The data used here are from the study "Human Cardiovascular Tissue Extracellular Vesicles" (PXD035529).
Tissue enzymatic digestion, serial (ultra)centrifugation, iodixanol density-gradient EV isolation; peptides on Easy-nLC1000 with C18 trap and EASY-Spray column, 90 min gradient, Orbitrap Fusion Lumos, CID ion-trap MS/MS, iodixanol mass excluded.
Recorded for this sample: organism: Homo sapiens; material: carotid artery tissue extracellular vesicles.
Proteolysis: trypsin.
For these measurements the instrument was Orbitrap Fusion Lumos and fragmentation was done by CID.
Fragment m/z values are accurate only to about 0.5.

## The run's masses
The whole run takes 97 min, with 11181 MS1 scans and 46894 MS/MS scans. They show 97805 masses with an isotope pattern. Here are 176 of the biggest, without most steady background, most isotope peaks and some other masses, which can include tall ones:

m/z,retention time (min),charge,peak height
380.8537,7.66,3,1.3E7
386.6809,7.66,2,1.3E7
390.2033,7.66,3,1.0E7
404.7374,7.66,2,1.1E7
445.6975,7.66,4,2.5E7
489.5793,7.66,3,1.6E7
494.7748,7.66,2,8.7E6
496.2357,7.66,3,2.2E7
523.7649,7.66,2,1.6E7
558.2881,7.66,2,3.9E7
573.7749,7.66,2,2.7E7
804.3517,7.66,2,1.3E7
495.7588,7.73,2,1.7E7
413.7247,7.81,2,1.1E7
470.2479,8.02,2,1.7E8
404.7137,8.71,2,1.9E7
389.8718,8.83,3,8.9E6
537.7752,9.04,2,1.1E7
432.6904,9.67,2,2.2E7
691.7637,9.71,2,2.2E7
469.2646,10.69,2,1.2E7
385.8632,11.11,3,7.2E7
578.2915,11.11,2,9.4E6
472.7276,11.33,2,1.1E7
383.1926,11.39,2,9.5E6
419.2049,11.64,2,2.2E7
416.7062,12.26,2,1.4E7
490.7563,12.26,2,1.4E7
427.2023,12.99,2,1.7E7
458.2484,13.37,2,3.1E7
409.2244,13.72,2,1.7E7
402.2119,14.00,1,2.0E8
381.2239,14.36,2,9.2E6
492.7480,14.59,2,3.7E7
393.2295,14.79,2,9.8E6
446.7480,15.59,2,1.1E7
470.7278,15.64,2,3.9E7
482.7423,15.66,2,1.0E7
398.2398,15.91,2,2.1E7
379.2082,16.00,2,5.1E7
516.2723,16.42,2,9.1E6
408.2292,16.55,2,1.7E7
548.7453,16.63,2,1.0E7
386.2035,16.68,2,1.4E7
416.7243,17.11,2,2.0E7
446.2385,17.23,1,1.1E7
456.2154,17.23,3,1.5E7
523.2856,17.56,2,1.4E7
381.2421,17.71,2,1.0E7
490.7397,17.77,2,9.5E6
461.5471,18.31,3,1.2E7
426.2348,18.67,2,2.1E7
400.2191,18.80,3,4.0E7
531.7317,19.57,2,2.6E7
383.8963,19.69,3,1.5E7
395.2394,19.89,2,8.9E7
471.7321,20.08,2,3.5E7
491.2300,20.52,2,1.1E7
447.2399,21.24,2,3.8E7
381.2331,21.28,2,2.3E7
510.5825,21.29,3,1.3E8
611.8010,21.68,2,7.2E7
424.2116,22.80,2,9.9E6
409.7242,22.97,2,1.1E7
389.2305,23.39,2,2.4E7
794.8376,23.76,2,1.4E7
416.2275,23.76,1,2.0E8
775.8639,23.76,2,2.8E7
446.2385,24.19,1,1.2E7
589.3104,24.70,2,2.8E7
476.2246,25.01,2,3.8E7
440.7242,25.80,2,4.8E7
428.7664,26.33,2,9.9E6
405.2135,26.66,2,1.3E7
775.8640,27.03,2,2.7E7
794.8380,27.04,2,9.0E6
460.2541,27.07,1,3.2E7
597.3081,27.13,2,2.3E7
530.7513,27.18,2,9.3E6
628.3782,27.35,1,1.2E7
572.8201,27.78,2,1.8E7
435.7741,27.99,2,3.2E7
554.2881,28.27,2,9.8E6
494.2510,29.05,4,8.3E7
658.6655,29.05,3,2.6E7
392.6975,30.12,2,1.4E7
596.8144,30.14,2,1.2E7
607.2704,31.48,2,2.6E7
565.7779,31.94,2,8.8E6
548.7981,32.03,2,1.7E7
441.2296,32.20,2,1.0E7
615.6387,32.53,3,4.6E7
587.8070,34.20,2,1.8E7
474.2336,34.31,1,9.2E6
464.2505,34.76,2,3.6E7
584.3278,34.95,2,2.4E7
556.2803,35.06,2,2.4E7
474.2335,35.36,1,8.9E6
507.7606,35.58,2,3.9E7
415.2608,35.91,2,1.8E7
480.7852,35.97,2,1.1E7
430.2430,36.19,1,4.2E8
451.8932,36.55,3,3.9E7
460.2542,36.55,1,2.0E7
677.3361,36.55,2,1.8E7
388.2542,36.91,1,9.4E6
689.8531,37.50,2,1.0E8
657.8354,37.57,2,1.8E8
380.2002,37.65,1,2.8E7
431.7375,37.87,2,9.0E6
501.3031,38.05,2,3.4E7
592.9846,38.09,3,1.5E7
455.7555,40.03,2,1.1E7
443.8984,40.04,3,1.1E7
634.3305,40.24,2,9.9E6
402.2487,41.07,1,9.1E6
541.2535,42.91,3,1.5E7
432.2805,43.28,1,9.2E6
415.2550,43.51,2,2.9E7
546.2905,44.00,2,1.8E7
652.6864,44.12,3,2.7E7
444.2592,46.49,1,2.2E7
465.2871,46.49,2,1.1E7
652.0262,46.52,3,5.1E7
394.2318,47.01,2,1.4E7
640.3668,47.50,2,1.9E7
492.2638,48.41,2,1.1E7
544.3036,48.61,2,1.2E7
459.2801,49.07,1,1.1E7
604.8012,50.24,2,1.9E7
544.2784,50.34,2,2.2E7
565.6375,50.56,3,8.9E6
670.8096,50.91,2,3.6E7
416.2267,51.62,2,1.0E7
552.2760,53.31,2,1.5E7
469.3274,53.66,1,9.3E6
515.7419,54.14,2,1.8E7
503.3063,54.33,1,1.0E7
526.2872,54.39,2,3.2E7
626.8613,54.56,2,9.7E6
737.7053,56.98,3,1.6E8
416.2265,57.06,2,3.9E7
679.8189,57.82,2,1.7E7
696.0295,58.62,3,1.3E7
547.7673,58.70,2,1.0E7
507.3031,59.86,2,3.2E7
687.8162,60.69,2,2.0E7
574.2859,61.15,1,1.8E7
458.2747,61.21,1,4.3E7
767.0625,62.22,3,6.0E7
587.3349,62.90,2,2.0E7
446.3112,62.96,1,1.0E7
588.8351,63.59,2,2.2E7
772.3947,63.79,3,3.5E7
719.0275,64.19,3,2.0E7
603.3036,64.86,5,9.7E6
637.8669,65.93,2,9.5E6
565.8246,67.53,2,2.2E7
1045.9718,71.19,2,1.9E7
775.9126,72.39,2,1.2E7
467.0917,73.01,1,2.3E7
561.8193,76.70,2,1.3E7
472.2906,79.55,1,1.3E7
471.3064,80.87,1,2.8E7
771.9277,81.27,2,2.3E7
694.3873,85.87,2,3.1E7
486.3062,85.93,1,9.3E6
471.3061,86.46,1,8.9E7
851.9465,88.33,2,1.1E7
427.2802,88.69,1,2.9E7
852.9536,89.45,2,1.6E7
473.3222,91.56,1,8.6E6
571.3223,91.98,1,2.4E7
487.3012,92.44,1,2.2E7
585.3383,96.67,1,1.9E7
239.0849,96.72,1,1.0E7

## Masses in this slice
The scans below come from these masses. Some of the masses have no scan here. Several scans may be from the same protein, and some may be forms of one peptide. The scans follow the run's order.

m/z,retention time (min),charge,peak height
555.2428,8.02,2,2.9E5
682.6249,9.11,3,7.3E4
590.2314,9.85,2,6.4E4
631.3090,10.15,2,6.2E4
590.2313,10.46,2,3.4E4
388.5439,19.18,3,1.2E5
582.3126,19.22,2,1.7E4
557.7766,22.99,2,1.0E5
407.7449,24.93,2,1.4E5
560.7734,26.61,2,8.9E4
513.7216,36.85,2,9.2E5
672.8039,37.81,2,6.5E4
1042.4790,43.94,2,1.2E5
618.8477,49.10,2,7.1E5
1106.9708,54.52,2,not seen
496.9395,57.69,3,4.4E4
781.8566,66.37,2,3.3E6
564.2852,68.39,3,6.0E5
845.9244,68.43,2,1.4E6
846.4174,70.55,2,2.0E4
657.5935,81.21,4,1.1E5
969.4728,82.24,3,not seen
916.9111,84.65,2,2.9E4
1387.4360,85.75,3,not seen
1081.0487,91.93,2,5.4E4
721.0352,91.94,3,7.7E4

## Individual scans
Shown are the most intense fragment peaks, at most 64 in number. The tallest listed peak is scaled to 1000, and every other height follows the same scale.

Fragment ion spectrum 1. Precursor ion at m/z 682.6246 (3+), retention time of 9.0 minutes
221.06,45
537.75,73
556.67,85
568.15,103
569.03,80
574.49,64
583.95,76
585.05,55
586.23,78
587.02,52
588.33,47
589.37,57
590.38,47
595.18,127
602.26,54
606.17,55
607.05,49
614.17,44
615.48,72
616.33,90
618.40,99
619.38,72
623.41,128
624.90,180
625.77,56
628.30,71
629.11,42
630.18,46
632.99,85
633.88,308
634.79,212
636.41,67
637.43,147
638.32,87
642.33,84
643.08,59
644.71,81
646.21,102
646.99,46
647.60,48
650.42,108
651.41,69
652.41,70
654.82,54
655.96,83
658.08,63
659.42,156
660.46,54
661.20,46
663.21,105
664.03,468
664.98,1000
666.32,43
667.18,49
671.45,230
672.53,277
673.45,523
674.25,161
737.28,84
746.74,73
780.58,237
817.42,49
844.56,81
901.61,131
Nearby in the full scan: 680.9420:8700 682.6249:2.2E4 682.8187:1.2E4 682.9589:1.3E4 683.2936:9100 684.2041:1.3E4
Candidates: {"DENQSINHQM(diox)AQEDAQR": 0.85}
From: Annexin A7 (ANXA7, P20073)
Annotation:
221.06,45 ?
537.75,73 ?
556.67,85 ?
568.15,103 ?
569.03,80 ?
574.49,64 ?
583.95,76 ?
585.05,55 ?
586.23,78 ?
587.02,52 ?
588.33,47 ?
589.37,57 ?
590.38,47 ?
595.18,127 ?
602.26,54 ?
606.17,55 ?
607.05,49 ?
614.17,44 ?
615.48,72 ?
616.33,90 ?
618.40,99 y5
619.38,72 ?
623.41,128 y10(2+)
624.90,180 ?
625.77,56 ?
628.30,71 ?
629.11,42 ?
630.18,46 ?
632.99,85 ?
633.88,308 ?
634.79,212 ?
636.41,67 ?
637.43,147 ?
638.32,87 ?
642.33,84 ?
643.08,59 ?
644.71,81 ?
646.21,102 ?
646.99,46 ?
647.60,48 ?
650.42,108 ?
651.41,69 ?
652.41,70 ?
654.82,54 ?
655.96,83 ?
658.08,63 ?
659.42,156 ?
660.46,54 ?
661.20,46 ?
663.21,105 ?
664.03,468 ?
664.98,1000 ?
666.32,43 ?
667.18,49 ?
671.45,230 y11-18(2+)
672.53,277 ?
673.45,523 ?
674.25,161 ?
737.28,84 y12(2+)
746.74,73 ?
780.58,237 y13(2+)
817.42,49 y7
844.56,81 y14(2+)
901.61,131 y15(2+)

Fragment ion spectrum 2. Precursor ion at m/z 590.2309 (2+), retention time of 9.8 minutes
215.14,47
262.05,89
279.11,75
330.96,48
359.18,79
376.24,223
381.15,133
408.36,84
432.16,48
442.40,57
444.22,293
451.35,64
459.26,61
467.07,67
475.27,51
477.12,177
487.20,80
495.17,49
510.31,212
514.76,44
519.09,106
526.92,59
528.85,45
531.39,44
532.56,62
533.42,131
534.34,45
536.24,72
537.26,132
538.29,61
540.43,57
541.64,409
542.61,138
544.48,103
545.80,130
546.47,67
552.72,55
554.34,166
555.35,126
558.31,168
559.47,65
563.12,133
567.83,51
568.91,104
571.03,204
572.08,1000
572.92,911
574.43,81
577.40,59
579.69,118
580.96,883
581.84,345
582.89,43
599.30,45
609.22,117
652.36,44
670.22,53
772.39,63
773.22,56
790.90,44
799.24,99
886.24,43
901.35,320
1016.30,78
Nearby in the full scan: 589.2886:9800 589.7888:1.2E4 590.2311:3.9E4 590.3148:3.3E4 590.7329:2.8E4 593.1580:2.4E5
Candidates: {"YDEM(diox)VESM(ox)K": 0.90}
From: 14-3-3 protein epsilon (YWHAE, P62258)
Annotation:
215.14,47 ?
262.05,89 b2-17
279.11,75 b2
330.96,48 ?
359.18,79 ?
376.24,223 ?
381.15,133 y3
408.36,84 ?
432.16,48 ?
442.40,57 ?
444.22,293 ?
451.35,64 y7(2+)
459.26,61 ?
467.07,67 ?
475.27,51 ?
477.12,177 ?
487.20,80 ?
495.17,49 ?
510.31,212 y4
514.76,44 ?
519.09,106 ?
526.92,59 ?
528.85,45 ?
531.39,44 ?
532.56,62 ?
533.42,131 ?
534.34,45 ?
536.24,72 ?
537.26,132 ?
538.29,61 ?
540.43,57 ?
541.64,409 ?
542.61,138 ?
544.48,103 ?
545.80,130 ?
546.47,67 ?
552.72,55 ?
554.34,166 ?
555.35,126 ?
558.31,168 ?
559.47,65 ?
563.12,133 ?
567.83,51 ?
568.91,104 ?
571.03,204 b4
572.08,1000 ?
572.92,911 ?
574.43,81 ?
577.40,59 ?
579.69,118 ?
580.96,883 precursor-18(2+)
581.84,345 ?
582.89,43 ?
599.30,45 ?
609.22,117 y5
652.36,44 ?
670.22,53 b5
772.39,63 y6
773.22,56 ?
790.90,44 ?
799.24,99 b6
886.24,43 b7
901.35,320 y7
1016.30,78 ?

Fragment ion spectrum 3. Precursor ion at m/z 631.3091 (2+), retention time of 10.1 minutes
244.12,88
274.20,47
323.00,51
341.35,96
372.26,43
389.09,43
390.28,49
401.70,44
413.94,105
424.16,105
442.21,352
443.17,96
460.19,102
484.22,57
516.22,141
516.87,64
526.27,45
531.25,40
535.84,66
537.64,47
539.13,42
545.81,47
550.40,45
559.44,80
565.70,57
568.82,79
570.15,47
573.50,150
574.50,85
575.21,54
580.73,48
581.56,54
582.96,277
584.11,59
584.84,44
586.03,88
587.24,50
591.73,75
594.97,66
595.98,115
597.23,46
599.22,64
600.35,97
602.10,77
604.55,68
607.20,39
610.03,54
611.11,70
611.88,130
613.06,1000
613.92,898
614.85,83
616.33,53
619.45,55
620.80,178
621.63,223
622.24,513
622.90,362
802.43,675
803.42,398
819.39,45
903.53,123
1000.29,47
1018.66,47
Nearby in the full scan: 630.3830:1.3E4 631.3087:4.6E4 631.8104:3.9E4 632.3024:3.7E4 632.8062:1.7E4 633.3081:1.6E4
Candidates: {"ETQTP(ox)VM(ox)AQPK": 0.70}
From: Cytoplasmic dynein 1 intermediate chain 2 (DYNC1I2, Q13409), if the peptide is right
Annotation:
244.12,88 y2
274.20,47 ?
323.00,51 ?
341.35,96 b3-18
372.26,43 y3
389.09,43 ?
390.28,49 ?
401.70,44 ?
413.94,105 ?
424.16,105 ?
442.21,352 b4-18
443.17,96 ?
460.19,102 b4
484.22,57 ?
516.22,141 y9(2+)
516.87,64 ?
526.27,45 ?
531.25,40 ?
535.84,66 ?
537.64,47 ?
539.13,42 ?
545.81,47 ?
550.40,45 ?
559.44,80 ?
565.70,57 ?
568.82,79 ?
570.15,47 ?
573.50,150 ?
574.50,85 ?
575.21,54 ?
580.73,48 ?
581.56,54 ?
582.96,277 ?
584.11,59 ?
584.84,44 ?
586.03,88 ?
587.24,50 ?
591.73,75 ?
594.97,66 ?
595.98,115 ?
597.23,46 ?
599.22,64 ?
600.35,97 ?
602.10,77 ?
604.55,68 ?
607.20,39 ?
610.03,54 ?
611.11,70 ?
611.88,130 ?
613.06,1000 ?
613.92,898 ?
614.85,83 ?
616.33,53 ?
619.45,55 ?
620.80,178 ?
621.63,223 ?
622.24,513 precursor-18(2+)
622.90,362 ?
802.43,675 y7
803.42,398 y7 isotope
819.39,45 b7
903.53,123 y8
1000.29,47 b9-18
1018.66,47 ?

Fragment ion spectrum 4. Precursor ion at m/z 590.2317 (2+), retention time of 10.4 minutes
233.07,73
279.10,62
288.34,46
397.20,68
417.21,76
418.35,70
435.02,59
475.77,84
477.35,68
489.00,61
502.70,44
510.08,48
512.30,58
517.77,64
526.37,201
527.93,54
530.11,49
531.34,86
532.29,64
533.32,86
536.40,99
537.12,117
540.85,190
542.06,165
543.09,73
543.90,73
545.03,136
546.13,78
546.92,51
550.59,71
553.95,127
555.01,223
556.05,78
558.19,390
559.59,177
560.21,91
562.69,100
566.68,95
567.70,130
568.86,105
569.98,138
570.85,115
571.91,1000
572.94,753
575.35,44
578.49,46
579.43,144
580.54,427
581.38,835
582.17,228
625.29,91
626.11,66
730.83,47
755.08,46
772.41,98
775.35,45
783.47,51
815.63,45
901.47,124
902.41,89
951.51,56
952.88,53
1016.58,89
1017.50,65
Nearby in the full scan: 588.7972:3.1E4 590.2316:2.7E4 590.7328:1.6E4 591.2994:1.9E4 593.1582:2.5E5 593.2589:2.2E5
The same precursor as scan 2. A modification may sit on another residue here, which would move the fragments between the two sites. Shared peaks include scan 2's b2, y6 and y7.
Candidates: {"YDEM(ox)VESM(diox)K": 0.85}
From: 14-3-3 protein epsilon (YWHAE, P62258)
Annotation:
233.07,73 ?
279.10,62 b2
288.34,46 ?
397.20,68 y3
417.21,76 ?
418.35,70 ?
435.02,59 ?
475.77,84 ?
477.35,68 ?
489.00,61 ?
502.70,44 ?
510.08,48 ?
512.30,58 ?
517.77,64 ?
526.37,201 y4
527.93,54 ?
530.11,49 ?
531.34,86 ?
532.29,64 ?
533.32,86 ?
536.40,99 ?
537.12,117 b4-18
540.85,190 ?
542.06,165 ?
543.09,73 ?
543.90,73 ?
545.03,136 ?
546.13,78 ?
546.92,51 ?
550.59,71 ?
553.95,127 ?
555.01,223 b4
556.05,78 b4 isotope
558.19,390 ?
559.59,177 ?
560.21,91 ?
562.69,100 ?
566.68,95 ?
567.70,130 ?
568.86,105 ?
569.98,138 ?
570.85,115 ?
571.91,1000 ?
572.94,753 ?
575.35,44 ?
578.49,46 ?
579.43,144 ?
580.54,427 ?
581.38,835 precursor-18(2+)
582.17,228 ?
625.29,91 y5
626.11,66 ?
730.83,47 ?
755.08,46 ?
772.41,98 y6
775.35,45 ?
783.47,51 b6
815.63,45 ?
901.47,124 y7
902.41,89 y7 isotope
951.51,56 ?
952.88,53 ?
1016.58,89 y8
1017.50,65 y8 isotope

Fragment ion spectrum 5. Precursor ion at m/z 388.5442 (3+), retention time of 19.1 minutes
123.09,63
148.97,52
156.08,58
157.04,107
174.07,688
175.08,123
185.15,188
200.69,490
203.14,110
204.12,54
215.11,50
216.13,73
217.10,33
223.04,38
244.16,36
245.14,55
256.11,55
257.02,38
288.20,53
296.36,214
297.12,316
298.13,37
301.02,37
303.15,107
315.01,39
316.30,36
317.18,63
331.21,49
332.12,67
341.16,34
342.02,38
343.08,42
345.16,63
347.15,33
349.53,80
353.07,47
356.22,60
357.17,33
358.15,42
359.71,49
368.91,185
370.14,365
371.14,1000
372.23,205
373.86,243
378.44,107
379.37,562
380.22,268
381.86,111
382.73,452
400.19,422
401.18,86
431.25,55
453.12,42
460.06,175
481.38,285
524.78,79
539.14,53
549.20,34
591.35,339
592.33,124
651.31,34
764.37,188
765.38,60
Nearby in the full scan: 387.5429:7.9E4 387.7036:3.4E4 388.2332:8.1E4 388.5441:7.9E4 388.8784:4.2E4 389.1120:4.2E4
Candidates: {"SDLHPTLPAGR": 0.95}
From: Cell cycle control protein 50A (TMEM30A, Q9NV96)
Annotation:
123.09,63 ?
148.97,52 ?
156.08,58 ?
157.04,107 y1-18
174.07,688 ?
175.08,123 y1 or a2
185.15,188 ?
200.69,490 y4(2+)
203.14,110 b2
204.12,54 ?
215.11,50 y2-17
216.13,73 ?
217.10,33 ?
223.04,38 ?
244.16,36 ?
245.14,55 ?
256.11,55 ?
257.02,38 ?
288.20,53 a3
296.36,214 ?
297.12,316 ?
298.13,37 ?
301.02,37 ?
303.15,107 y3
315.01,39 ?
316.30,36 ?
317.18,63 ?
331.21,49 ?
332.12,67 ?
341.16,34 ?
342.02,38 ?
343.08,42 ?
345.16,63 ?
347.15,33 ?
349.53,80 ?
353.07,47 ?
356.22,60 y7(2+)
357.17,33 ?
358.15,42 ?
359.71,49 ?
368.91,185 ?
370.14,365 ?
371.14,1000 ?
372.23,205 ?
373.86,243 b7-18(2+)
378.44,107 ?
379.37,562 ?
380.22,268 ?
381.86,111 ?
382.73,452 ?
400.19,422 y4
401.18,86 y4 isotope
431.25,55 b8(2+)
453.12,42 b4
460.06,175 ?
481.38,285 y9(2+)
524.78,79 ?
539.14,53 ?
549.20,34 ?
591.35,339 ?
592.33,124 ?
651.31,34 b6
764.37,188 b7
765.38,60 b7 isotope

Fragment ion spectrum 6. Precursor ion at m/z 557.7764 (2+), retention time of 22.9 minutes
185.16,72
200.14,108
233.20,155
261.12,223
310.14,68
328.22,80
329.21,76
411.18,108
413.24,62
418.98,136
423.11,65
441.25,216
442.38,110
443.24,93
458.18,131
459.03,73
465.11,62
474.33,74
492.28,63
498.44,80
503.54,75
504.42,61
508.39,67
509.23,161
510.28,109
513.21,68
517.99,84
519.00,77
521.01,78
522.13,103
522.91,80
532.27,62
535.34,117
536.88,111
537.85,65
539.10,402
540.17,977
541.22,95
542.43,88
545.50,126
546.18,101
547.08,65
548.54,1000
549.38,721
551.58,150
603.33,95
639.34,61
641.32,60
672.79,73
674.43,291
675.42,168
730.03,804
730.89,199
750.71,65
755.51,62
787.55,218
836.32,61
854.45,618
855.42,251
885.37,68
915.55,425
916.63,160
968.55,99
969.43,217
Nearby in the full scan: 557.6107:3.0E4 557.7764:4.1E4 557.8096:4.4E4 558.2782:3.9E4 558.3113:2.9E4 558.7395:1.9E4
Candidates: {"LFSQETVM(diox)K": 0.90}
From: Adipocyte plasma membrane-associated protein (APMAP, Q9HDC9)
Annotation:
185.16,72 ?
200.14,108 ?
233.20,155 a2
261.12,223 b2
310.14,68 y2
328.22,80 ?
329.21,76 ?
411.18,108 ?
413.24,62 ?
418.98,136 ?
423.11,65 ?
441.25,216 ?
442.38,110 ?
443.24,93 ?
458.18,131 b4-18
459.03,73 ?
465.11,62 ?
474.33,74 ?
492.28,63 ?
498.44,80 ?
503.54,75 ?
504.42,61 ?
508.39,67 ?
509.23,161 ?
510.28,109 ?
513.21,68 ?
517.99,84 ?
519.00,77 ?
521.01,78 ?
522.13,103 ?
522.91,80 ?
532.27,62 ?
535.34,117 ?
536.88,111 ?
537.85,65 ?
539.10,402 ?
540.17,977 ?
541.22,95 ?
542.43,88 ?
545.50,126 ?
546.18,101 ?
547.08,65 ?
548.54,1000 precursor-18(2+)
549.38,721 ?
551.58,150 ?
603.33,95 ?
639.34,61 y5
641.32,60 ?
672.79,73 ?
674.43,291 ?
675.42,168 ?
730.03,804 ?
730.89,199 ?
750.71,65 ?
755.51,62 ?
787.55,218 ?
836.32,61 y7-18
854.45,618 y7
855.42,251 y7 isotope
885.37,68 ?
915.55,425 ?
916.63,160 ?
968.55,99 b8
969.43,217 ?

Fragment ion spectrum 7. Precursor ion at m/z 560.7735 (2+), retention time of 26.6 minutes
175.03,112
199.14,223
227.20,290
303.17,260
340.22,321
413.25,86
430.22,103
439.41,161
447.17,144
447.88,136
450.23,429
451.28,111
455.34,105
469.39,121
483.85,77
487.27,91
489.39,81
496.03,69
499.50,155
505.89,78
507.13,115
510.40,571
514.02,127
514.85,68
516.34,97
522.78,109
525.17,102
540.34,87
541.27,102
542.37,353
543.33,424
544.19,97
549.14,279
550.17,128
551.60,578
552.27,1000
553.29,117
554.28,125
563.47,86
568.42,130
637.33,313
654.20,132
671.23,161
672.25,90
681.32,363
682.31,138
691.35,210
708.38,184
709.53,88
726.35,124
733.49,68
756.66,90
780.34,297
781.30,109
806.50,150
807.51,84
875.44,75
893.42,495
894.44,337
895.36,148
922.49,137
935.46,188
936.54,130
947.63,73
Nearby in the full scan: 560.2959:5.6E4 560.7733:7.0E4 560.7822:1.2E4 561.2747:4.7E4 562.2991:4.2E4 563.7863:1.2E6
Candidates: {"ANEDQLFQR": 0.99}
From: Calcium homeostasis modulator protein 2 (CALHM2, Q9HA72)
Annotation:
175.03,112 y1
199.14,223 ?
227.20,290 ?
303.17,260 y2
340.22,321 ?
413.25,86 ?
430.22,103 b4
439.41,161 ?
447.17,144 ?
447.88,136 ?
450.23,429 y3
451.28,111 y3 isotope
455.34,105 ?
469.39,121 ?
483.85,77 ?
487.27,91 ?
489.39,81 ?
496.03,69 ?
499.50,155 ?
505.89,78 ?
507.13,115 ?
510.40,571 ?
514.02,127 ?
514.85,68 ?
516.34,97 ?
522.78,109 ?
525.17,102 ?
540.34,87 ?
541.27,102 b5-17
542.37,353 ?
543.33,424 ?
544.19,97 ?
549.14,279 ?
550.17,128 ?
551.60,578 precursor-18(2+)
552.27,1000 ?
553.29,117 ?
554.28,125 ?
563.47,86 y4
568.42,130 ?
637.33,313 ?
654.20,132 ?
671.23,161 b6
672.25,90 b6 isotope
681.32,363 ?
682.31,138 ?
691.35,210 y5
708.38,184 ?
709.53,88 ?
726.35,124 ?
733.49,68 ?
756.66,90 ?
780.34,297 ?
781.30,109 ?
806.50,150 y6
807.51,84 y6 isotope
875.44,75 ?
893.42,495 ?
894.44,337 ?
895.36,148 ?
922.49,137 ?
935.46,188 y7
936.54,130 y7 isotope
947.63,73 ?

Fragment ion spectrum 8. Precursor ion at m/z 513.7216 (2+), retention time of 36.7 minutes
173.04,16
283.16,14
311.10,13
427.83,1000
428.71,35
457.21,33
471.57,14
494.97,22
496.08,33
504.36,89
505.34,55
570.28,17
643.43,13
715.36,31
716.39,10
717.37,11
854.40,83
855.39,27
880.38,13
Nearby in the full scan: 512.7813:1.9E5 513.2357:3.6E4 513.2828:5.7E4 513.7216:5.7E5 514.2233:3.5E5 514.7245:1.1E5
Candidates: {"GDPNWFM(diox)K": 0.90}
From: Transgelin (TAGLN, Q01995)
Annotation:
173.04,16 ?
283.16,14 ?
311.10,13 ?
427.83,1000 y6(2+)
428.71,35 ?
457.21,33 y3
471.57,14 ?
494.97,22 ?
496.08,33 ?
504.36,89 precursor-18(2+)
505.34,55 ?
570.28,17 b5
643.43,13 ?
715.36,31 ?
716.39,10 ?
717.37,11 b6
854.40,83 y6
855.39,27 y6 isotope
880.38,13 b7

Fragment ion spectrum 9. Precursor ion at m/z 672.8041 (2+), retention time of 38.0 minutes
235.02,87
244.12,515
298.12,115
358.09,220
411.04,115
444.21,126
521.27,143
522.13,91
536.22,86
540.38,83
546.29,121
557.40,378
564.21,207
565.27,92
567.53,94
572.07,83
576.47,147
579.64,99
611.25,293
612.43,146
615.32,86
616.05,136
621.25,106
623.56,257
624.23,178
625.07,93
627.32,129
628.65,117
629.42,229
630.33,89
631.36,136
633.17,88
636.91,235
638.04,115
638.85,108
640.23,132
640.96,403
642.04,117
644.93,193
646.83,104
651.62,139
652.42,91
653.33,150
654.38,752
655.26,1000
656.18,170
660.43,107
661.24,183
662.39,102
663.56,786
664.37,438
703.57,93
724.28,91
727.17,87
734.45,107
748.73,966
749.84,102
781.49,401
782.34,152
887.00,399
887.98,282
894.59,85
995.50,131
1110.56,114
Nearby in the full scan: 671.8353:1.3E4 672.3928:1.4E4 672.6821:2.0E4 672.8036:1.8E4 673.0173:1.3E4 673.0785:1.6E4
Candidates: {"AM(diox)DTLGIEYGDK": 0.90}
From: Guanine nucleotide-binding protein G(o) subunit alpha (GNAO1, P09471)
Annotation:
235.02,87 b2
244.12,515 y2-18
298.12,115 ?
358.09,220 ?
411.04,115 ?
444.21,126 ?
521.27,143 ?
522.13,91 ?
536.22,86 a5
540.38,83 ?
546.29,121 b5-18
557.40,378 ?
564.21,207 b5
565.27,92 b5 isotope
567.53,94 ?
572.07,83 ?
576.47,147 ?
579.64,99 ?
611.25,293 y5
612.43,146 y5 isotope
615.32,86 ?
616.05,136 ?
621.25,106 b6
623.56,257 ?
624.23,178 ?
625.07,93 ?
627.32,129 ?
628.65,117 ?
629.42,229 ?
630.33,89 ?
631.36,136 ?
633.17,88 ?
636.91,235 ?
638.04,115 ?
638.85,108 ?
640.23,132 ?
640.96,403 ?
642.04,117 ?
644.93,193 ?
646.83,104 ?
651.62,139 ?
652.42,91 ?
653.33,150 ?
654.38,752 ?
655.26,1000 ?
656.18,170 ?
660.43,107 ?
661.24,183 ?
662.39,102 ?
663.56,786 precursor-18(2+)
664.37,438 ?
703.57,93 ?
724.28,91 y6
727.17,87 ?
734.45,107 b7
748.73,966 ?
749.84,102 ?
781.49,401 y7
782.34,152 y7 isotope
887.00,399 ?
887.98,282 ?
894.59,85 y8
995.50,131 y9
1110.56,114 y10

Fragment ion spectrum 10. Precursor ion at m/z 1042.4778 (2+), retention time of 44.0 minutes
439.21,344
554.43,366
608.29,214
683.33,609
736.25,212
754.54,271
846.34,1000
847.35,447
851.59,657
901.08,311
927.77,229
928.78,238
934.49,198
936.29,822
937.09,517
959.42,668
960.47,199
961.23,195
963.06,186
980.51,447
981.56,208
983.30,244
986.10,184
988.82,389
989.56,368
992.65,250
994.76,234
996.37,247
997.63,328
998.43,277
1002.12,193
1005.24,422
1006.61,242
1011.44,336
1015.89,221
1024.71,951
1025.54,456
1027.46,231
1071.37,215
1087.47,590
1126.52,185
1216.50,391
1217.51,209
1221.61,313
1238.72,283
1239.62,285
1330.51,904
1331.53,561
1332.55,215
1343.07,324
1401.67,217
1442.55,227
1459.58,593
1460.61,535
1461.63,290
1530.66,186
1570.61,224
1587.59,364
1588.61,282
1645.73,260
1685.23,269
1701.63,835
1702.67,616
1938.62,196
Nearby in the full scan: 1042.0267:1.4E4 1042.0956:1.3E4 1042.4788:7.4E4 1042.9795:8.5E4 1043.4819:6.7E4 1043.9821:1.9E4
Candidates: {"VLAVNQENEQLM(diox)EDYEK": 0.90}
From: Alpha-actinin-1 (ACTN1, P12814)
Annotation:
439.21,344 y3
554.43,366 y4
608.29,214 b6-17
683.33,609 y5
736.25,212 b7-18
754.54,271 b7
846.34,1000 y6
847.35,447 y6 isotope
851.59,657 y13(2+)
901.08,311 y14(2+)
927.77,229 ?
928.78,238 ?
934.49,198 ?
936.29,822 y15(2+)
937.09,517 ?
959.42,668 y7
960.47,199 y7 isotope
961.23,195 ?
963.06,186 ?
980.51,447 b9-17
981.56,208 b9-17 isotope
983.30,244 ?
986.10,184 ?
988.82,389 ?
989.56,368 ?
992.65,250 ?
994.76,234 ?
996.37,247 ?
997.63,328 b9
998.43,277 ?
1002.12,193 ?
1005.24,422 ?
1006.61,242 ?
1011.44,336 ?
1015.89,221 ?
1024.71,951 ?
1025.54,456 ?
1027.46,231 ?
1071.37,215 ?
1087.47,590 y8
1126.52,185 ?
1216.50,391 y9
1217.51,209 y9 isotope
1221.61,313 b11-17
1238.72,283 b11
1239.62,285 ?
1330.51,904 y10
1331.53,561 y10 isotope
1332.55,215 ?
1343.07,324 ?
1401.67,217 b12
1442.55,227 y11-17
1459.58,593 y11
1460.61,535 y11 isotope
1461.63,290 ?
1530.66,186 b13
1570.61,224 y12-17
1587.59,364 y12
1588.61,282 y12 isotope
1645.73,260 b14
1685.23,269 ?
1701.63,835 y13
1702.67,616 y13 isotope
1938.62,196 ?

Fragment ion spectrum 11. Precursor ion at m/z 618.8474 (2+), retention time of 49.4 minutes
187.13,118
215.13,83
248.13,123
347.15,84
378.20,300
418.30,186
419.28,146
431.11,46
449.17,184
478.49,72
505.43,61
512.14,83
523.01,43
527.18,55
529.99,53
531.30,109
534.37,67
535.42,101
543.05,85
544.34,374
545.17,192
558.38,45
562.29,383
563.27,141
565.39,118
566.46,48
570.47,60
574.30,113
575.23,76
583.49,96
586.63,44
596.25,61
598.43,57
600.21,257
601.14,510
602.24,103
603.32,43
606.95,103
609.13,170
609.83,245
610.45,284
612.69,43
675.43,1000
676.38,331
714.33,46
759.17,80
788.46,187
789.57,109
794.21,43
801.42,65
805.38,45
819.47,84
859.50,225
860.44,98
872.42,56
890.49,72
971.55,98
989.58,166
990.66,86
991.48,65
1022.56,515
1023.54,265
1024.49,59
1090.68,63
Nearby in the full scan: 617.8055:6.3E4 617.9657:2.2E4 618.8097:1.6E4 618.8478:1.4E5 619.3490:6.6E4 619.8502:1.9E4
Candidates: {"TLM(diox)ALGSLAVTK": 0.90}
From: Transgelin (TAGLN, Q01995)
Annotation:
187.13,118 a2
215.13,83 b2
248.13,123 y2
347.15,84 y3
378.20,300 b3
418.30,186 y4
419.28,146 ?
431.11,46 b4-18
449.17,184 b4
478.49,72 ?
505.43,61 ?
512.14,83 ?
523.01,43 ?
527.18,55 ?
529.99,53 ?
531.30,109 y5
534.37,67 a5
535.42,101 ?
543.05,85 ?
544.34,374 b5-18
545.17,192 ?
558.38,45 ?
562.29,383 b5
563.27,141 b5 isotope
565.39,118 ?
566.46,48 ?
570.47,60 ?
574.30,113 ?
575.23,76 ?
583.49,96 ?
586.63,44 ?
596.25,61 ?
598.43,57 ?
600.21,257 ?
601.14,510 ?
602.24,103 ?
603.32,43 ?
606.95,103 ?
609.13,170 ?
609.83,245 precursor-18(2+)
610.45,284 ?
612.69,43 ?
675.43,1000 y7
676.38,331 y7 isotope
714.33,46 ?
759.17,80 ?
788.46,187 y8
789.57,109 y8 isotope
794.21,43 ?
801.42,65 b8-18
805.38,45 ?
819.47,84 b8
859.50,225 y9
860.44,98 y9 isotope
872.42,56 b9-18
890.49,72 b9
971.55,98 b10-18
989.58,166 b10
990.66,86 b10 isotope
991.48,65 ?
1022.56,515 y10
1023.54,265 y10 isotope
1024.49,59 ?
1090.68,63 b11

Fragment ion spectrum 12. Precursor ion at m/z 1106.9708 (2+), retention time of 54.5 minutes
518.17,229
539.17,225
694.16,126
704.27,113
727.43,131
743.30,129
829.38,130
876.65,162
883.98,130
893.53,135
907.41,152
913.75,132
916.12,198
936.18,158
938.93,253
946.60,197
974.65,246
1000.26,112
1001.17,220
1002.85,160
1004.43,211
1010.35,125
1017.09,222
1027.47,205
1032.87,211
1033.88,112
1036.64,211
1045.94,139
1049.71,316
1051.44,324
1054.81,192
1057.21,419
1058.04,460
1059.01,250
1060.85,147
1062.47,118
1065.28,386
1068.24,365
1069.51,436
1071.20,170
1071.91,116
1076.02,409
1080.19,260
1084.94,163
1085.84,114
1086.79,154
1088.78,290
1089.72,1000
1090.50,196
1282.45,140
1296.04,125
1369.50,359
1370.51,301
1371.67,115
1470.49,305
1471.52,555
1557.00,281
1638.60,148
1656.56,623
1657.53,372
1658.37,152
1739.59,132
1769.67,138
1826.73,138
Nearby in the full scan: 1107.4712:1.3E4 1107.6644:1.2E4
Candidates: {"DNLTLWTSDM(diox)QGDGEEQNK": 0.90}
From: 14-3-3 protein epsilon (YWHAE, P62258)
Annotation:
518.17,229 y4
539.17,225 b5-18
694.16,126 ?
704.27,113 y6
727.43,131 ?
743.30,129 b6
829.38,130 ?
876.65,162 ?
883.98,130 ?
893.53,135 ?
907.41,152 ?
913.75,132 ?
916.12,198 ?
936.18,158 y16(2+)
938.93,253 ?
946.60,197 ?
974.65,246 ?
1000.26,112 ?
1001.17,220 ?
1002.85,160 ?
1004.43,211 y9
1010.35,125 ?
1017.09,222 ?
1027.47,205 ?
1032.87,211 ?
1033.88,112 ?
1036.64,211 ?
1045.94,139 ?
1049.71,316 y18(2+)
1051.44,324 ?
1054.81,192 ?
1057.21,419 ?
1058.04,460 ?
1059.01,250 ?
1060.85,147 ?
1062.47,118 ?
1065.28,386 ?
1068.24,365 ?
1069.51,436 ?
1071.20,170 ?
1071.91,116 ?
1076.02,409 ?
1080.19,260 ?
1084.94,163 ?
1085.84,114 ?
1086.79,154 ?
1088.78,290 ?
1089.72,1000 ?
1090.50,196 ?
1282.45,140 y11
1296.04,125 ?
1369.50,359 y12
1370.51,301 y12 isotope
1371.67,115 ?
1470.49,305 y13
1471.52,555 ?
1557.00,281 ?
1638.60,148 y14-18
1656.56,623 y14
1657.53,372 y14 isotope
1658.37,152 ?
1739.59,132 ?
1769.67,138 y15
1826.73,138 ?

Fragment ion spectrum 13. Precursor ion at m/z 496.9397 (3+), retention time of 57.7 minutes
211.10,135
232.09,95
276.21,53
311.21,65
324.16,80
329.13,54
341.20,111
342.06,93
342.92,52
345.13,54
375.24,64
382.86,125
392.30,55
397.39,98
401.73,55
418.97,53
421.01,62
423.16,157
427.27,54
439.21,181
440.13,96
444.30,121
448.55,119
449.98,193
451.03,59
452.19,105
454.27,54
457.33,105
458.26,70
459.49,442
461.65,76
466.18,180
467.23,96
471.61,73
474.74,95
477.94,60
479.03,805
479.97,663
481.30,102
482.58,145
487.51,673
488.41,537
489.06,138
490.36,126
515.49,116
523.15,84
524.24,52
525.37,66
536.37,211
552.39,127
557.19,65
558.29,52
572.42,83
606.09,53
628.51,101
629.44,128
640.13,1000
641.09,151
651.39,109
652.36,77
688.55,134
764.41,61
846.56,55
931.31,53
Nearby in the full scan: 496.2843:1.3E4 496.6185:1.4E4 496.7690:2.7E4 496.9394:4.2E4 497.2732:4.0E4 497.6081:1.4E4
Candidates: none found

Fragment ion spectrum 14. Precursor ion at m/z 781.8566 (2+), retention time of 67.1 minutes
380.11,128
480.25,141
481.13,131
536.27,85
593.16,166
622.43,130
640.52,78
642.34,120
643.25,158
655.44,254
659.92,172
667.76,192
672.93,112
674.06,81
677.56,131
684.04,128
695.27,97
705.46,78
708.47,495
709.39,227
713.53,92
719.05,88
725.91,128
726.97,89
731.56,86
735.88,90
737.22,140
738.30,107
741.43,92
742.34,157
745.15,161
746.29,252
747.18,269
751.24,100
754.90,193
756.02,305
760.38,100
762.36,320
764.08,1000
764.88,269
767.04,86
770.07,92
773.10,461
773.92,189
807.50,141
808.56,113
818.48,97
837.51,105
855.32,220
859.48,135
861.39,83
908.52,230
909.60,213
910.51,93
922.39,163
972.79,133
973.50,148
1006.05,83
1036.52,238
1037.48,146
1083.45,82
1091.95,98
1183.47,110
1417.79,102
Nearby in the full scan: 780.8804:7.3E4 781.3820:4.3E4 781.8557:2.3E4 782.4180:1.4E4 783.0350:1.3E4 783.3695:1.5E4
Candidates: {"TDM(diox)FQTVDLFEGK": 0.90}
From: Transgelin (TAGLN, Q01995)
Annotation:
380.11,128 b3
480.25,141 y4
481.13,131 ?
536.27,85 ?
593.16,166 y5
622.43,130 ?
640.52,78 ?
642.34,120 ?
643.25,158 ?
655.44,254 b5
659.92,172 ?
667.76,192 ?
672.93,112 ?
674.06,81 ?
677.56,131 ?
684.04,128 ?
695.27,97 ?
705.46,78 ?
708.47,495 y6
709.39,227 y6 isotope
713.53,92 ?
719.05,88 ?
725.91,128 ?
726.97,89 ?
731.56,86 y12(2+)
735.88,90 ?
737.22,140 ?
738.30,107 ?
741.43,92 ?
742.34,157 ?
745.15,161 ?
746.29,252 ?
747.18,269 ?
751.24,100 ?
754.90,193 ?
756.02,305 b6
760.38,100 ?
762.36,320 ?
764.08,1000 ?
764.88,269 ?
767.04,86 ?
770.07,92 ?
773.10,461 precursor-18(2+)
773.92,189 ?
807.50,141 y7
808.56,113 ?
818.48,97 ?
837.51,105 ?
855.32,220 b7
859.48,135 ?
861.39,83 ?
908.52,230 y8
909.60,213 ?
910.51,93 ?
922.39,163 ?
972.79,133 ?
973.50,148 ?
1006.05,83 ?
1036.52,238 y9
1037.48,146 y9 isotope
1083.45,82 b9
1091.95,98 ?
1183.47,110 y10
1417.79,102 ?

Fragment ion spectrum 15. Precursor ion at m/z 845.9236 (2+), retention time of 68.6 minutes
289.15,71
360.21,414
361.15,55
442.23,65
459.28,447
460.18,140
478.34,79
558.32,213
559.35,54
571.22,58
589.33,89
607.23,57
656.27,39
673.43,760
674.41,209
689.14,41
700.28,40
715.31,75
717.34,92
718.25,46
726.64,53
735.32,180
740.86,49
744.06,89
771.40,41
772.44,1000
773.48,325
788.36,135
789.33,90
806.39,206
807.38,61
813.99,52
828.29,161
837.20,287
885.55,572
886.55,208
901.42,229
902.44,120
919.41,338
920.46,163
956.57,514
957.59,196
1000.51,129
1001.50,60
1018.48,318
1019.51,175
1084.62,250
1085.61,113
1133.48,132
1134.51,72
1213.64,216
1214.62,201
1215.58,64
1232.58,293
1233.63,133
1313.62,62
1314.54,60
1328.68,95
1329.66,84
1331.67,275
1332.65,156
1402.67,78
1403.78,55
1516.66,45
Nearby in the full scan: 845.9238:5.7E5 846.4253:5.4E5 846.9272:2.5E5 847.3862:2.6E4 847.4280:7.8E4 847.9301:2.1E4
Candidates: {"GFGTDEQAIVDVVANR": 0.99}
From: Annexin A7 (ANXA7, P20073)
Annotation:
289.15,71 y2
360.21,414 y3
361.15,55 y3 isotope
442.23,65 y4-17
459.28,447 y4
460.18,140 ?
478.34,79 b5
558.32,213 y5
559.35,54 y5 isotope
571.22,58 ?
589.33,89 b6-18
607.23,57 b6
656.27,39 ?
673.43,760 y6
674.41,209 y6 isotope
689.14,41 ?
700.28,40 ?
715.31,75 y13(2+)
717.34,92 b7-18
718.25,46 ?
726.64,53 ?
735.32,180 b7
740.86,49 ?
744.06,89 y14(2+)
771.40,41 ?
772.44,1000 y7
773.48,325 y7 isotope
788.36,135 b8-18
789.33,90 ?
806.39,206 b8
807.38,61 b8 isotope
813.99,52 ?
828.29,161 ?
837.20,287 precursor-18(2+)
885.55,572 y8
886.55,208 y8 isotope
901.42,229 b9-18
902.44,120 ?
919.41,338 b9
920.46,163 b9 isotope
956.57,514 y9
957.59,196 y9 isotope
1000.51,129 b10-18
1001.50,60 ?
1018.48,318 b10
1019.51,175 b10 isotope
1084.62,250 y10
1085.61,113 y10 isotope
1133.48,132 b11
1134.51,72 b11 isotope
1213.64,216 y11
1214.62,201 ?
1215.58,64 ?
1232.58,293 b12
1233.63,133 b12 isotope
1313.62,62 b13-18
1314.54,60 ?
1328.68,95 y12
1329.66,84 y12 isotope
1331.67,275 b13
1332.65,156 b13 isotope
1402.67,78 b14
1403.78,55 b14 isotope
1516.66,45 b15

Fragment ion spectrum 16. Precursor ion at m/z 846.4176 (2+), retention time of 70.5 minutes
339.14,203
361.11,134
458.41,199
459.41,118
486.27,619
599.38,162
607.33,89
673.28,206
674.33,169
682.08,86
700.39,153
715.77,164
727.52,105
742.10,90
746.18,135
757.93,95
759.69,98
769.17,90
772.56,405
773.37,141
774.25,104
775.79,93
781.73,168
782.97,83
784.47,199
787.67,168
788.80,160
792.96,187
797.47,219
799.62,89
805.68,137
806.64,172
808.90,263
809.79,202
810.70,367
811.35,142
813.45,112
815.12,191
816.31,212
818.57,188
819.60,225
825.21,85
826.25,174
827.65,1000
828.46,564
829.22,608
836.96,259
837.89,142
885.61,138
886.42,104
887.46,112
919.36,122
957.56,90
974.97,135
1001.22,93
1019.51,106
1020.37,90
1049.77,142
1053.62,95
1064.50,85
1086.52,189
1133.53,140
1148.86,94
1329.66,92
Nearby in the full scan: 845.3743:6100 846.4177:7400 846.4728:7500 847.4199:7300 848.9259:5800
Compared with scan 15, the neutral mass is about 0.99 Da heavier. Shared peaks include scan 15's b6, b9 and b11.
Candidates: {"GFGTDEQAIVDVVAN(deam)R": 0.55}
From: Annexin A7 (ANXA7, P20073), if the peptide is right
Annotation:
339.14,203 ?
361.11,134 y3
458.41,199 ?
459.41,118 ?
486.27,619 ?
599.38,162 ?
607.33,89 b6
673.28,206 ?
674.33,169 ?
682.08,86 ?
700.39,153 ?
715.77,164 ?
727.52,105 ?
742.10,90 ?
746.18,135 ?
757.93,95 ?
759.69,98 ?
769.17,90 ?
772.56,405 ?
773.37,141 ?
774.25,104 ?
775.79,93 ?
781.73,168 ?
782.97,83 ?
784.47,199 ?
787.67,168 ?
788.80,160 ?
792.96,187 ?
797.47,219 ?
799.62,89 ?
805.68,137 ?
806.64,172 ?
808.90,263 ?
809.79,202 ?
810.70,367 ?
811.35,142 ?
813.45,112 ?
815.12,191 ?
816.31,212 ?
818.57,188 ?
819.60,225 ?
825.21,85 ?
826.25,174 ?
827.65,1000 ?
828.46,564 ?
829.22,608 ?
836.96,259 ?
837.89,142 ?
885.61,138 ?
886.42,104 ?
887.46,112 ?
919.36,122 b9
957.56,90 y9
974.97,135 ?
1001.22,93 ?
1019.51,106 ?
1020.37,90 ?
1049.77,142 ?
1053.62,95 ?
1064.50,85 ?
1086.52,189 ?
1133.53,140 b11
1148.86,94 ?
1329.66,92 y12

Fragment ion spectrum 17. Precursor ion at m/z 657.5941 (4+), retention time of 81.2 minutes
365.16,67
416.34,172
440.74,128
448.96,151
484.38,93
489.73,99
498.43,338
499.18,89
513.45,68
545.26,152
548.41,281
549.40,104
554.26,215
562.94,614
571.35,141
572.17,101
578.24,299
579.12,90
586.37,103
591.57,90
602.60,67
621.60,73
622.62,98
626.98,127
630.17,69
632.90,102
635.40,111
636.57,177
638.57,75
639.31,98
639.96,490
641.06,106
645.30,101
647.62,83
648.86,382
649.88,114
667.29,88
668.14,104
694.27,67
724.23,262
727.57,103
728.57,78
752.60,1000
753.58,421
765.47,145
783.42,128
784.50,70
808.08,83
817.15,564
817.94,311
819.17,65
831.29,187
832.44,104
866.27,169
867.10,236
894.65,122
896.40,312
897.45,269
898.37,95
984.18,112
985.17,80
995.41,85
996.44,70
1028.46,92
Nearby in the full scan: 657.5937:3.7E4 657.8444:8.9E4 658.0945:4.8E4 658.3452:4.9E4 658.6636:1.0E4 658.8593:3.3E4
Candidates: {"VIHDNFGIVEGLM(ox)TTVH(ox)AITATQK": 0.35}
From: Glyceraldehyde-3-phosphate dehydrogenase (GAPDH, P04406), if the peptide is right
Annotation:
365.16,67 ?
416.34,172 ?
440.74,128 ?
448.96,151 b8(2+)
484.38,93 ?
489.73,99 ?
498.43,338 b9(2+)
499.18,89 ?
513.45,68 ?
545.26,152 ?
548.41,281 y5
549.40,104 y5 isotope
554.26,215 ?
562.94,614 b10(2+)
571.35,141 ?
572.17,101 ?
578.24,299 ?
579.12,90 ?
586.37,103 ?
591.57,90 b11(2+)
602.60,67 ?
621.60,73 ?
622.62,98 ?
626.98,127 ?
630.17,69 ?
632.90,102 ?
635.40,111 ?
636.57,177 ?
638.57,75 ?
639.31,98 ?
639.96,490 ?
641.06,106 ?
645.30,101 ?
647.62,83 ?
648.86,382 ?
649.88,114 ?
667.29,88 y12(2+)
668.14,104 ?
694.27,67 b19(3+)
724.23,262 y13(2+)
727.57,103 ?
728.57,78 ?
752.60,1000 y14(2+)
753.58,421 ?
765.47,145 b7-18
783.42,128 b7
784.50,70 b7 isotope
808.08,83 ?
817.15,564 y15(2+)
817.94,311 ?
819.17,65 ?
831.29,187 ?
832.44,104 ?
866.27,169 ?
867.10,236 ?
894.65,122 ?
896.40,312 b8
897.45,269 ?
898.37,95 ?
984.18,112 b18(2+)
985.17,80 ?
995.41,85 b9
996.44,70 ?
1028.46,92 ?

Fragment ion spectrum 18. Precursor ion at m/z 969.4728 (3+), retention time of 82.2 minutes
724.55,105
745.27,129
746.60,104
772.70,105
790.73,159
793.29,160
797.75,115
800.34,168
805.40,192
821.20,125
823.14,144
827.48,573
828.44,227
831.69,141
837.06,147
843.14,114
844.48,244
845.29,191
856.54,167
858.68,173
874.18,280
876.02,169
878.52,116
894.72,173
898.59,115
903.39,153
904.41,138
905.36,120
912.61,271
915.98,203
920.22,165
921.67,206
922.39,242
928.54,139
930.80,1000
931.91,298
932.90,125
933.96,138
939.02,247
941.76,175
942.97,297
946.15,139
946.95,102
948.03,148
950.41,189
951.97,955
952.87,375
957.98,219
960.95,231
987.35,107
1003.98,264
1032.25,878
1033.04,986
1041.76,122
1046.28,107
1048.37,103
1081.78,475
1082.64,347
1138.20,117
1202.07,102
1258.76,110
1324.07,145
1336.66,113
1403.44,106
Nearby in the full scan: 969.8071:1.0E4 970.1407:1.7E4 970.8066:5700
Candidates: {"LFENQLVGPESIAHIGDVM(diox)FTGTADGR": 0.30}
From: Adipocyte plasma membrane-associated protein (APMAP, Q9HDC9), if the peptide is right
Annotation:
724.55,105 ?
745.27,129 b6
746.60,104 ?
772.70,105 ?
790.73,159 ?
793.29,160 ?
797.75,115 ?
800.34,168 ?
805.40,192 ?
821.20,125 ?
823.14,144 ?
827.48,573 b7-17
828.44,227 b7-17 isotope
831.69,141 ?
837.06,147 ?
843.14,114 ?
844.48,244 b7
845.29,191 ?
856.54,167 ?
858.68,173 ?
874.18,280 ?
876.02,169 ?
878.52,116 ?
894.72,173 ?
898.59,115 ?
903.39,153 ?
904.41,138 ?
905.36,120 ?
912.61,271 ?
915.98,203 ?
920.22,165 ?
921.67,206 ?
922.39,242 ?
928.54,139 ?
930.80,1000 ?
931.91,298 ?
932.90,125 ?
933.96,138 ?
939.02,247 ?
941.76,175 ?
942.97,297 ?
946.15,139 ?
946.95,102 ?
948.03,148 ?
950.41,189 ?
951.97,955 ?
952.87,375 ?
957.98,219 ?
960.95,231 ?
987.35,107 y9
1003.98,264 ?
1032.25,878 y20(2+)
1033.04,986 b19-18(2+)
1041.76,122 ?
1046.28,107 ?
1048.37,103 ?
1081.78,475 y21(2+)
1082.64,347 ?
1138.20,117 y22(2+)
1202.07,102 y23(2+)
1258.76,110 ?
1324.07,145 ?
1336.66,113 ?
1403.44,106 ?

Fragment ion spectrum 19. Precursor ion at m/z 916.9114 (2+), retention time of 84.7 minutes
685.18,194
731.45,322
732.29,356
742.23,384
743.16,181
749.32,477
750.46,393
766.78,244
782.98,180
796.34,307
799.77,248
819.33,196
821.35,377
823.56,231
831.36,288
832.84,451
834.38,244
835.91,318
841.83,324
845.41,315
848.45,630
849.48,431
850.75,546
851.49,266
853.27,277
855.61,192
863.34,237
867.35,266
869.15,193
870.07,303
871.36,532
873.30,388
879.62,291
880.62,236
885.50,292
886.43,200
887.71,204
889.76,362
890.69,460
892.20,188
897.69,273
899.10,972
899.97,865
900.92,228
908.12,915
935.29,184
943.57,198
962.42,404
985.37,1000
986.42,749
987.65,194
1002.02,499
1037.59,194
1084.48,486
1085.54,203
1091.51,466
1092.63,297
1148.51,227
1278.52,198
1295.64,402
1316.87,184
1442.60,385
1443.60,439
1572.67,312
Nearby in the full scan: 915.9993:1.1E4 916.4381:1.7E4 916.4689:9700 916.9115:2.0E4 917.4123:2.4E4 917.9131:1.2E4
Candidates: {"YFPAGNVVNEGFFEEN": 0.90}
From: Golgi-associated plant pathogenesis-related protein 1 (GLIPR2, Q9H4G4)
Annotation:
685.18,194 y5
731.45,322 ?
732.29,356 b7-17
742.23,384 y6
743.16,181 y6 isotope
749.32,477 b7
750.46,393 ?
766.78,244 ?
782.98,180 ?
796.34,307 ?
799.77,248 ?
819.33,196 ?
821.35,377 ?
823.56,231 ?
831.36,288 b8-17
832.84,451 ?
834.38,244 ?
835.91,318 ?
841.83,324 ?
845.41,315 ?
848.45,630 b8
849.48,431 b8 isotope
850.75,546 ?
851.49,266 ?
853.27,277 y7-18
855.61,192 ?
863.34,237 ?
867.35,266 ?
869.15,193 ?
870.07,303 ?
871.36,532 y7
873.30,388 ?
879.62,291 ?
880.62,236 ?
885.50,292 ?
886.43,200 ?
887.71,204 ?
889.76,362 ?
890.69,460 ?
892.20,188 ?
897.69,273 ?
899.10,972 ?
899.97,865 ?
900.92,228 ?
908.12,915 precursor-18(2+)
935.29,184 ?
943.57,198 ?
962.42,404 b9
985.37,1000 y8
986.42,749 y8 isotope
987.65,194 ?
1002.02,499 ?
1037.59,194 ?
1084.48,486 y9
1085.54,203 y9 isotope
1091.51,466 b10
1092.63,297 b10 isotope
1148.51,227 b11
1278.52,198 b12-17
1295.64,402 b12
1316.87,184 ?
1442.60,385 b13
1443.60,439 ?
1572.67,312 ?

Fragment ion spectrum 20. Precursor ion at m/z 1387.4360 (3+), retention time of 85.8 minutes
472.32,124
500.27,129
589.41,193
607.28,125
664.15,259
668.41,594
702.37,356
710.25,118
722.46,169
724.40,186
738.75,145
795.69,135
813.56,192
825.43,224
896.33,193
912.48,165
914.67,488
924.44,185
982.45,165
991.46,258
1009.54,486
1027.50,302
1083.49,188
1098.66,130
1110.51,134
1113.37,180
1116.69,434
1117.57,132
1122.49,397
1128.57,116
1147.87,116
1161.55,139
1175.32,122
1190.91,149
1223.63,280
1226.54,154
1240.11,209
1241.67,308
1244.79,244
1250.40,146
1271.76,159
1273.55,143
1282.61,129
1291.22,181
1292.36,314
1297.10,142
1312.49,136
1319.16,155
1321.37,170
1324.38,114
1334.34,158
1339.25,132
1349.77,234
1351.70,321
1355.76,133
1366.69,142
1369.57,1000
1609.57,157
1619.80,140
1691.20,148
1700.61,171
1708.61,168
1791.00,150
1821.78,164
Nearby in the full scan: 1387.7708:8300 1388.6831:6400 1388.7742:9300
Candidates: unassigned

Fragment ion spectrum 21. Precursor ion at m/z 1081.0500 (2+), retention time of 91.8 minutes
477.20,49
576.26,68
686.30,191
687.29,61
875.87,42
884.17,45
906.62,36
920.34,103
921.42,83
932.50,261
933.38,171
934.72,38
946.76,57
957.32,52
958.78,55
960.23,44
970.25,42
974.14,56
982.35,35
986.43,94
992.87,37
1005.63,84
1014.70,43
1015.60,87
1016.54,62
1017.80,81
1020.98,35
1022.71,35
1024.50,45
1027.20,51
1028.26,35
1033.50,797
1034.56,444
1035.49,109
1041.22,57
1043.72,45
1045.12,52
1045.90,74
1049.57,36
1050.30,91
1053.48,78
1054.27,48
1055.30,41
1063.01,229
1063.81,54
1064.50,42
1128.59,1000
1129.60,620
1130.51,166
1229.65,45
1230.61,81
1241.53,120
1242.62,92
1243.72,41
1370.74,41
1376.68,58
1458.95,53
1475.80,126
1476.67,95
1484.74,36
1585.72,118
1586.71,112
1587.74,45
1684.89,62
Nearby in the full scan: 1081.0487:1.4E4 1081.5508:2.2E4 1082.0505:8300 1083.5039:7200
Candidates: {"DVYVVTDQIPVFVTM(diox)FQK": 0.85}
From: Transmembrane glycoprotein NMB (GPNMB, Q14956)
Annotation:
477.20,49 b4
576.26,68 b5
686.30,191 y5
687.29,61 y5 isotope
875.87,42 ?
884.17,45 ?
906.62,36 ?
920.34,103 b8
921.42,83 ?
932.50,261 y7
933.38,171 y7 isotope
934.72,38 ?
946.76,57 ?
957.32,52 ?
958.78,55 ?
960.23,44 ?
970.25,42 ?
974.14,56 y16(2+)
982.35,35 ?
986.43,94 ?
992.87,37 ?
1005.63,84 ?
1014.70,43 ?
1015.60,87 ?
1016.54,62 ?
1017.80,81 ?
1020.98,35 ?
1022.71,35 ?
1024.50,45 ?
1027.20,51 ?
1028.26,35 ?
1033.50,797 b9
1034.56,444 b9 isotope
1035.49,109 ?
1041.22,57 ?
1043.72,45 ?
1045.12,52 ?
1045.90,74 ?
1049.57,36 ?
1050.30,91 ?
1053.48,78 ?
1054.27,48 ?
1055.30,41 ?
1063.01,229 ?
1063.81,54 ?
1064.50,42 ?
1128.59,1000 y9
1129.60,620 y9 isotope
1130.51,166 ?
1229.65,45 b11
1230.61,81 ?
1241.53,120 y10
1242.62,92 y10 isotope
1243.72,41 ?
1370.74,41 ?
1376.68,58 b12
1458.95,53 ?
1475.80,126 b13
1476.67,95 b13 isotope
1484.74,36 y12
1585.72,118 y13
1586.71,112 y13 isotope
1587.74,45 ?
1684.89,62 y14

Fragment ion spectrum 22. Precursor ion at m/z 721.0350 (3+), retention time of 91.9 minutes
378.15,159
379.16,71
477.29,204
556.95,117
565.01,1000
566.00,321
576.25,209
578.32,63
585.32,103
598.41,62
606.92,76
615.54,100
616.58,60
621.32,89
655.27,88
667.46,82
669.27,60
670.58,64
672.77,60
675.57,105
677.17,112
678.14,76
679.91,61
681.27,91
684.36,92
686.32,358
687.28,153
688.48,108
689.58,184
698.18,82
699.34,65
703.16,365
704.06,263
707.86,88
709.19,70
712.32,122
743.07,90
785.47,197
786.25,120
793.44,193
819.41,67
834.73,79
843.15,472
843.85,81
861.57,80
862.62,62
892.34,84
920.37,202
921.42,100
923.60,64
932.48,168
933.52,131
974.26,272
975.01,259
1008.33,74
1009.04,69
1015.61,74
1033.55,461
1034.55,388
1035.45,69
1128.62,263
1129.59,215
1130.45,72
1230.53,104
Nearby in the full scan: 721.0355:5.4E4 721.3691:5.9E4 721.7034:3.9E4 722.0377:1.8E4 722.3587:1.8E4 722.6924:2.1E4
Same neutral mass as scan 21, in a different charge state and at about the same time. Recurring here: that scan's b4, b5, b8, b9, y5, y7, y9 and y16(2+).
Candidates: {"DVYVVTDQIPVFVTM(diox)FQK": 0.85}
From: Transmembrane glycoprotein NMB (GPNMB, Q14956)
Annotation:
378.15,159 b3
379.16,71 ?
477.29,204 b4
556.95,117 b10-18(2+)
565.01,1000 y9(2+)
566.00,321 ?
576.25,209 b5
578.32,63 ?
585.32,103 y4
598.41,62 ?
606.92,76 ?
615.54,100 b11(2+)
616.58,60 ?
621.32,89 y10(2+)
655.27,88 ?
667.46,82 ?
669.27,60 y5-17
670.58,64 ?
672.77,60 ?
675.57,105 ?
677.17,112 ?
678.14,76 ?
679.91,61 b12-18(2+)
681.27,91 ?
684.36,92 ?
686.32,358 y5
687.28,153 y5 isotope
688.48,108 ?
689.58,184 ?
698.18,82 ?
699.34,65 ?
703.16,365 ?
704.06,263 ?
707.86,88 ?
709.19,70 ?
712.32,122 ?
743.07,90 y12(2+)
785.47,197 y6
786.25,120 ?
793.44,193 y13(2+)
819.41,67 ?
834.73,79 ?
843.15,472 y14(2+)
843.85,81 ?
861.57,80 b15-18(2+)
862.62,62 ?
892.34,84 ?
920.37,202 b8
921.42,100 b8 isotope
923.60,64 ?
932.48,168 y7
933.52,131 ?
974.26,272 y16(2+)
975.01,259 ?
1008.33,74 ?
1009.04,69 ?
1015.61,74 ?
1033.55,461 b9
1034.55,388 ?
1035.45,69 ?
1128.62,263 y9
1129.59,215 y9 isotope
1130.45,72 ?
1230.53,104 ?

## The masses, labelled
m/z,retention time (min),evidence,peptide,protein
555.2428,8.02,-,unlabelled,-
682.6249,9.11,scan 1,DENQSINHQM(diox)AQEDAQR,ANXA7
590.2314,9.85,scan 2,YDEM(diox)VESM(ox)K,YWHAE
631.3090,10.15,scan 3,ETQTP(ox)VM(ox)AQPK (uncertain),"DYNC1I2, if the peptide is right"
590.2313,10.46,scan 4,YDEM(ox)VESM(diox)K,YWHAE
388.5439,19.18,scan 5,SDLHPTLPAGR,TMEM30A
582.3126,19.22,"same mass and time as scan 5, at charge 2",SDLHPTLPAGR,TMEM30A
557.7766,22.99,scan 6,LFSQETVM(diox)K,APMAP
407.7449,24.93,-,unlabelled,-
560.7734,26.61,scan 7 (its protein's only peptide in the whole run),ANEDQLFQR,CALHM2 (rests on one peptide)
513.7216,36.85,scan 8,GDPNWFM(diox)K,TAGLN
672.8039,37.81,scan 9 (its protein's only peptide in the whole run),AM(diox)DTLGIEYGDK,GNAO1 (rests on one peptide)
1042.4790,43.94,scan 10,VLAVNQENEQLM(diox)EDYEK,ACTN1
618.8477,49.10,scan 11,TLM(diox)ALGSLAVTK,TAGLN
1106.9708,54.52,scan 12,DNLTLWTSDM(diox)QGDGEEQNK,YWHAE
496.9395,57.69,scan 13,unlabelled,-
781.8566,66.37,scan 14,TDM(diox)FQTVDLFEGK,TAGLN
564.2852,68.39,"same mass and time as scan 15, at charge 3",GFGTDEQAIVDVVANR,ANXA7
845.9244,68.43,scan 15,GFGTDEQAIVDVVANR,ANXA7
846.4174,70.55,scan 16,GFGTDEQAIVDVVAN(deam)R (uncertain),"ANXA7, if the peptide is right"
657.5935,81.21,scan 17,VIHDNFGIVEGLM(ox)TTVH(ox)AITATQK (only a guess),"GAPDH, if the peptide is right"
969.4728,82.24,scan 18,LFENQLVGPESIAHIGDVM(diox)FTGTADGR (only a guess),"APMAP, if the peptide is right"
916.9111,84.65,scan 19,YFPAGNVVNEGFFEEN,GLIPR2
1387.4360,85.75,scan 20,unlabelled,-
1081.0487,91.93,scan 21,DVYVVTDQIPVFVTM(diox)FQK,GPNMB
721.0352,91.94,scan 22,DVYVVTDQIPVFVTM(diox)FQK,GPNMB

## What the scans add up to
- Scans 1 and 15: 2 peptides of Annexin A7 (ANXA7, P20073). These scans cover residues 200-215 and 332-348 of its 488 residues. Scan 16 may belong here too.
- Scans 2, 4 and 12: 2 peptides of 14-3-3 protein epsilon (YWHAE, P62258). These scans cover residues 20-28 and 226-244 of its 255 residues.
- Scans 8, 11 and 14: 3 peptides of Transgelin (TAGLN, Q01995). These scans cover residues 109-121, 129-140 and 147-154 of its 201 residues.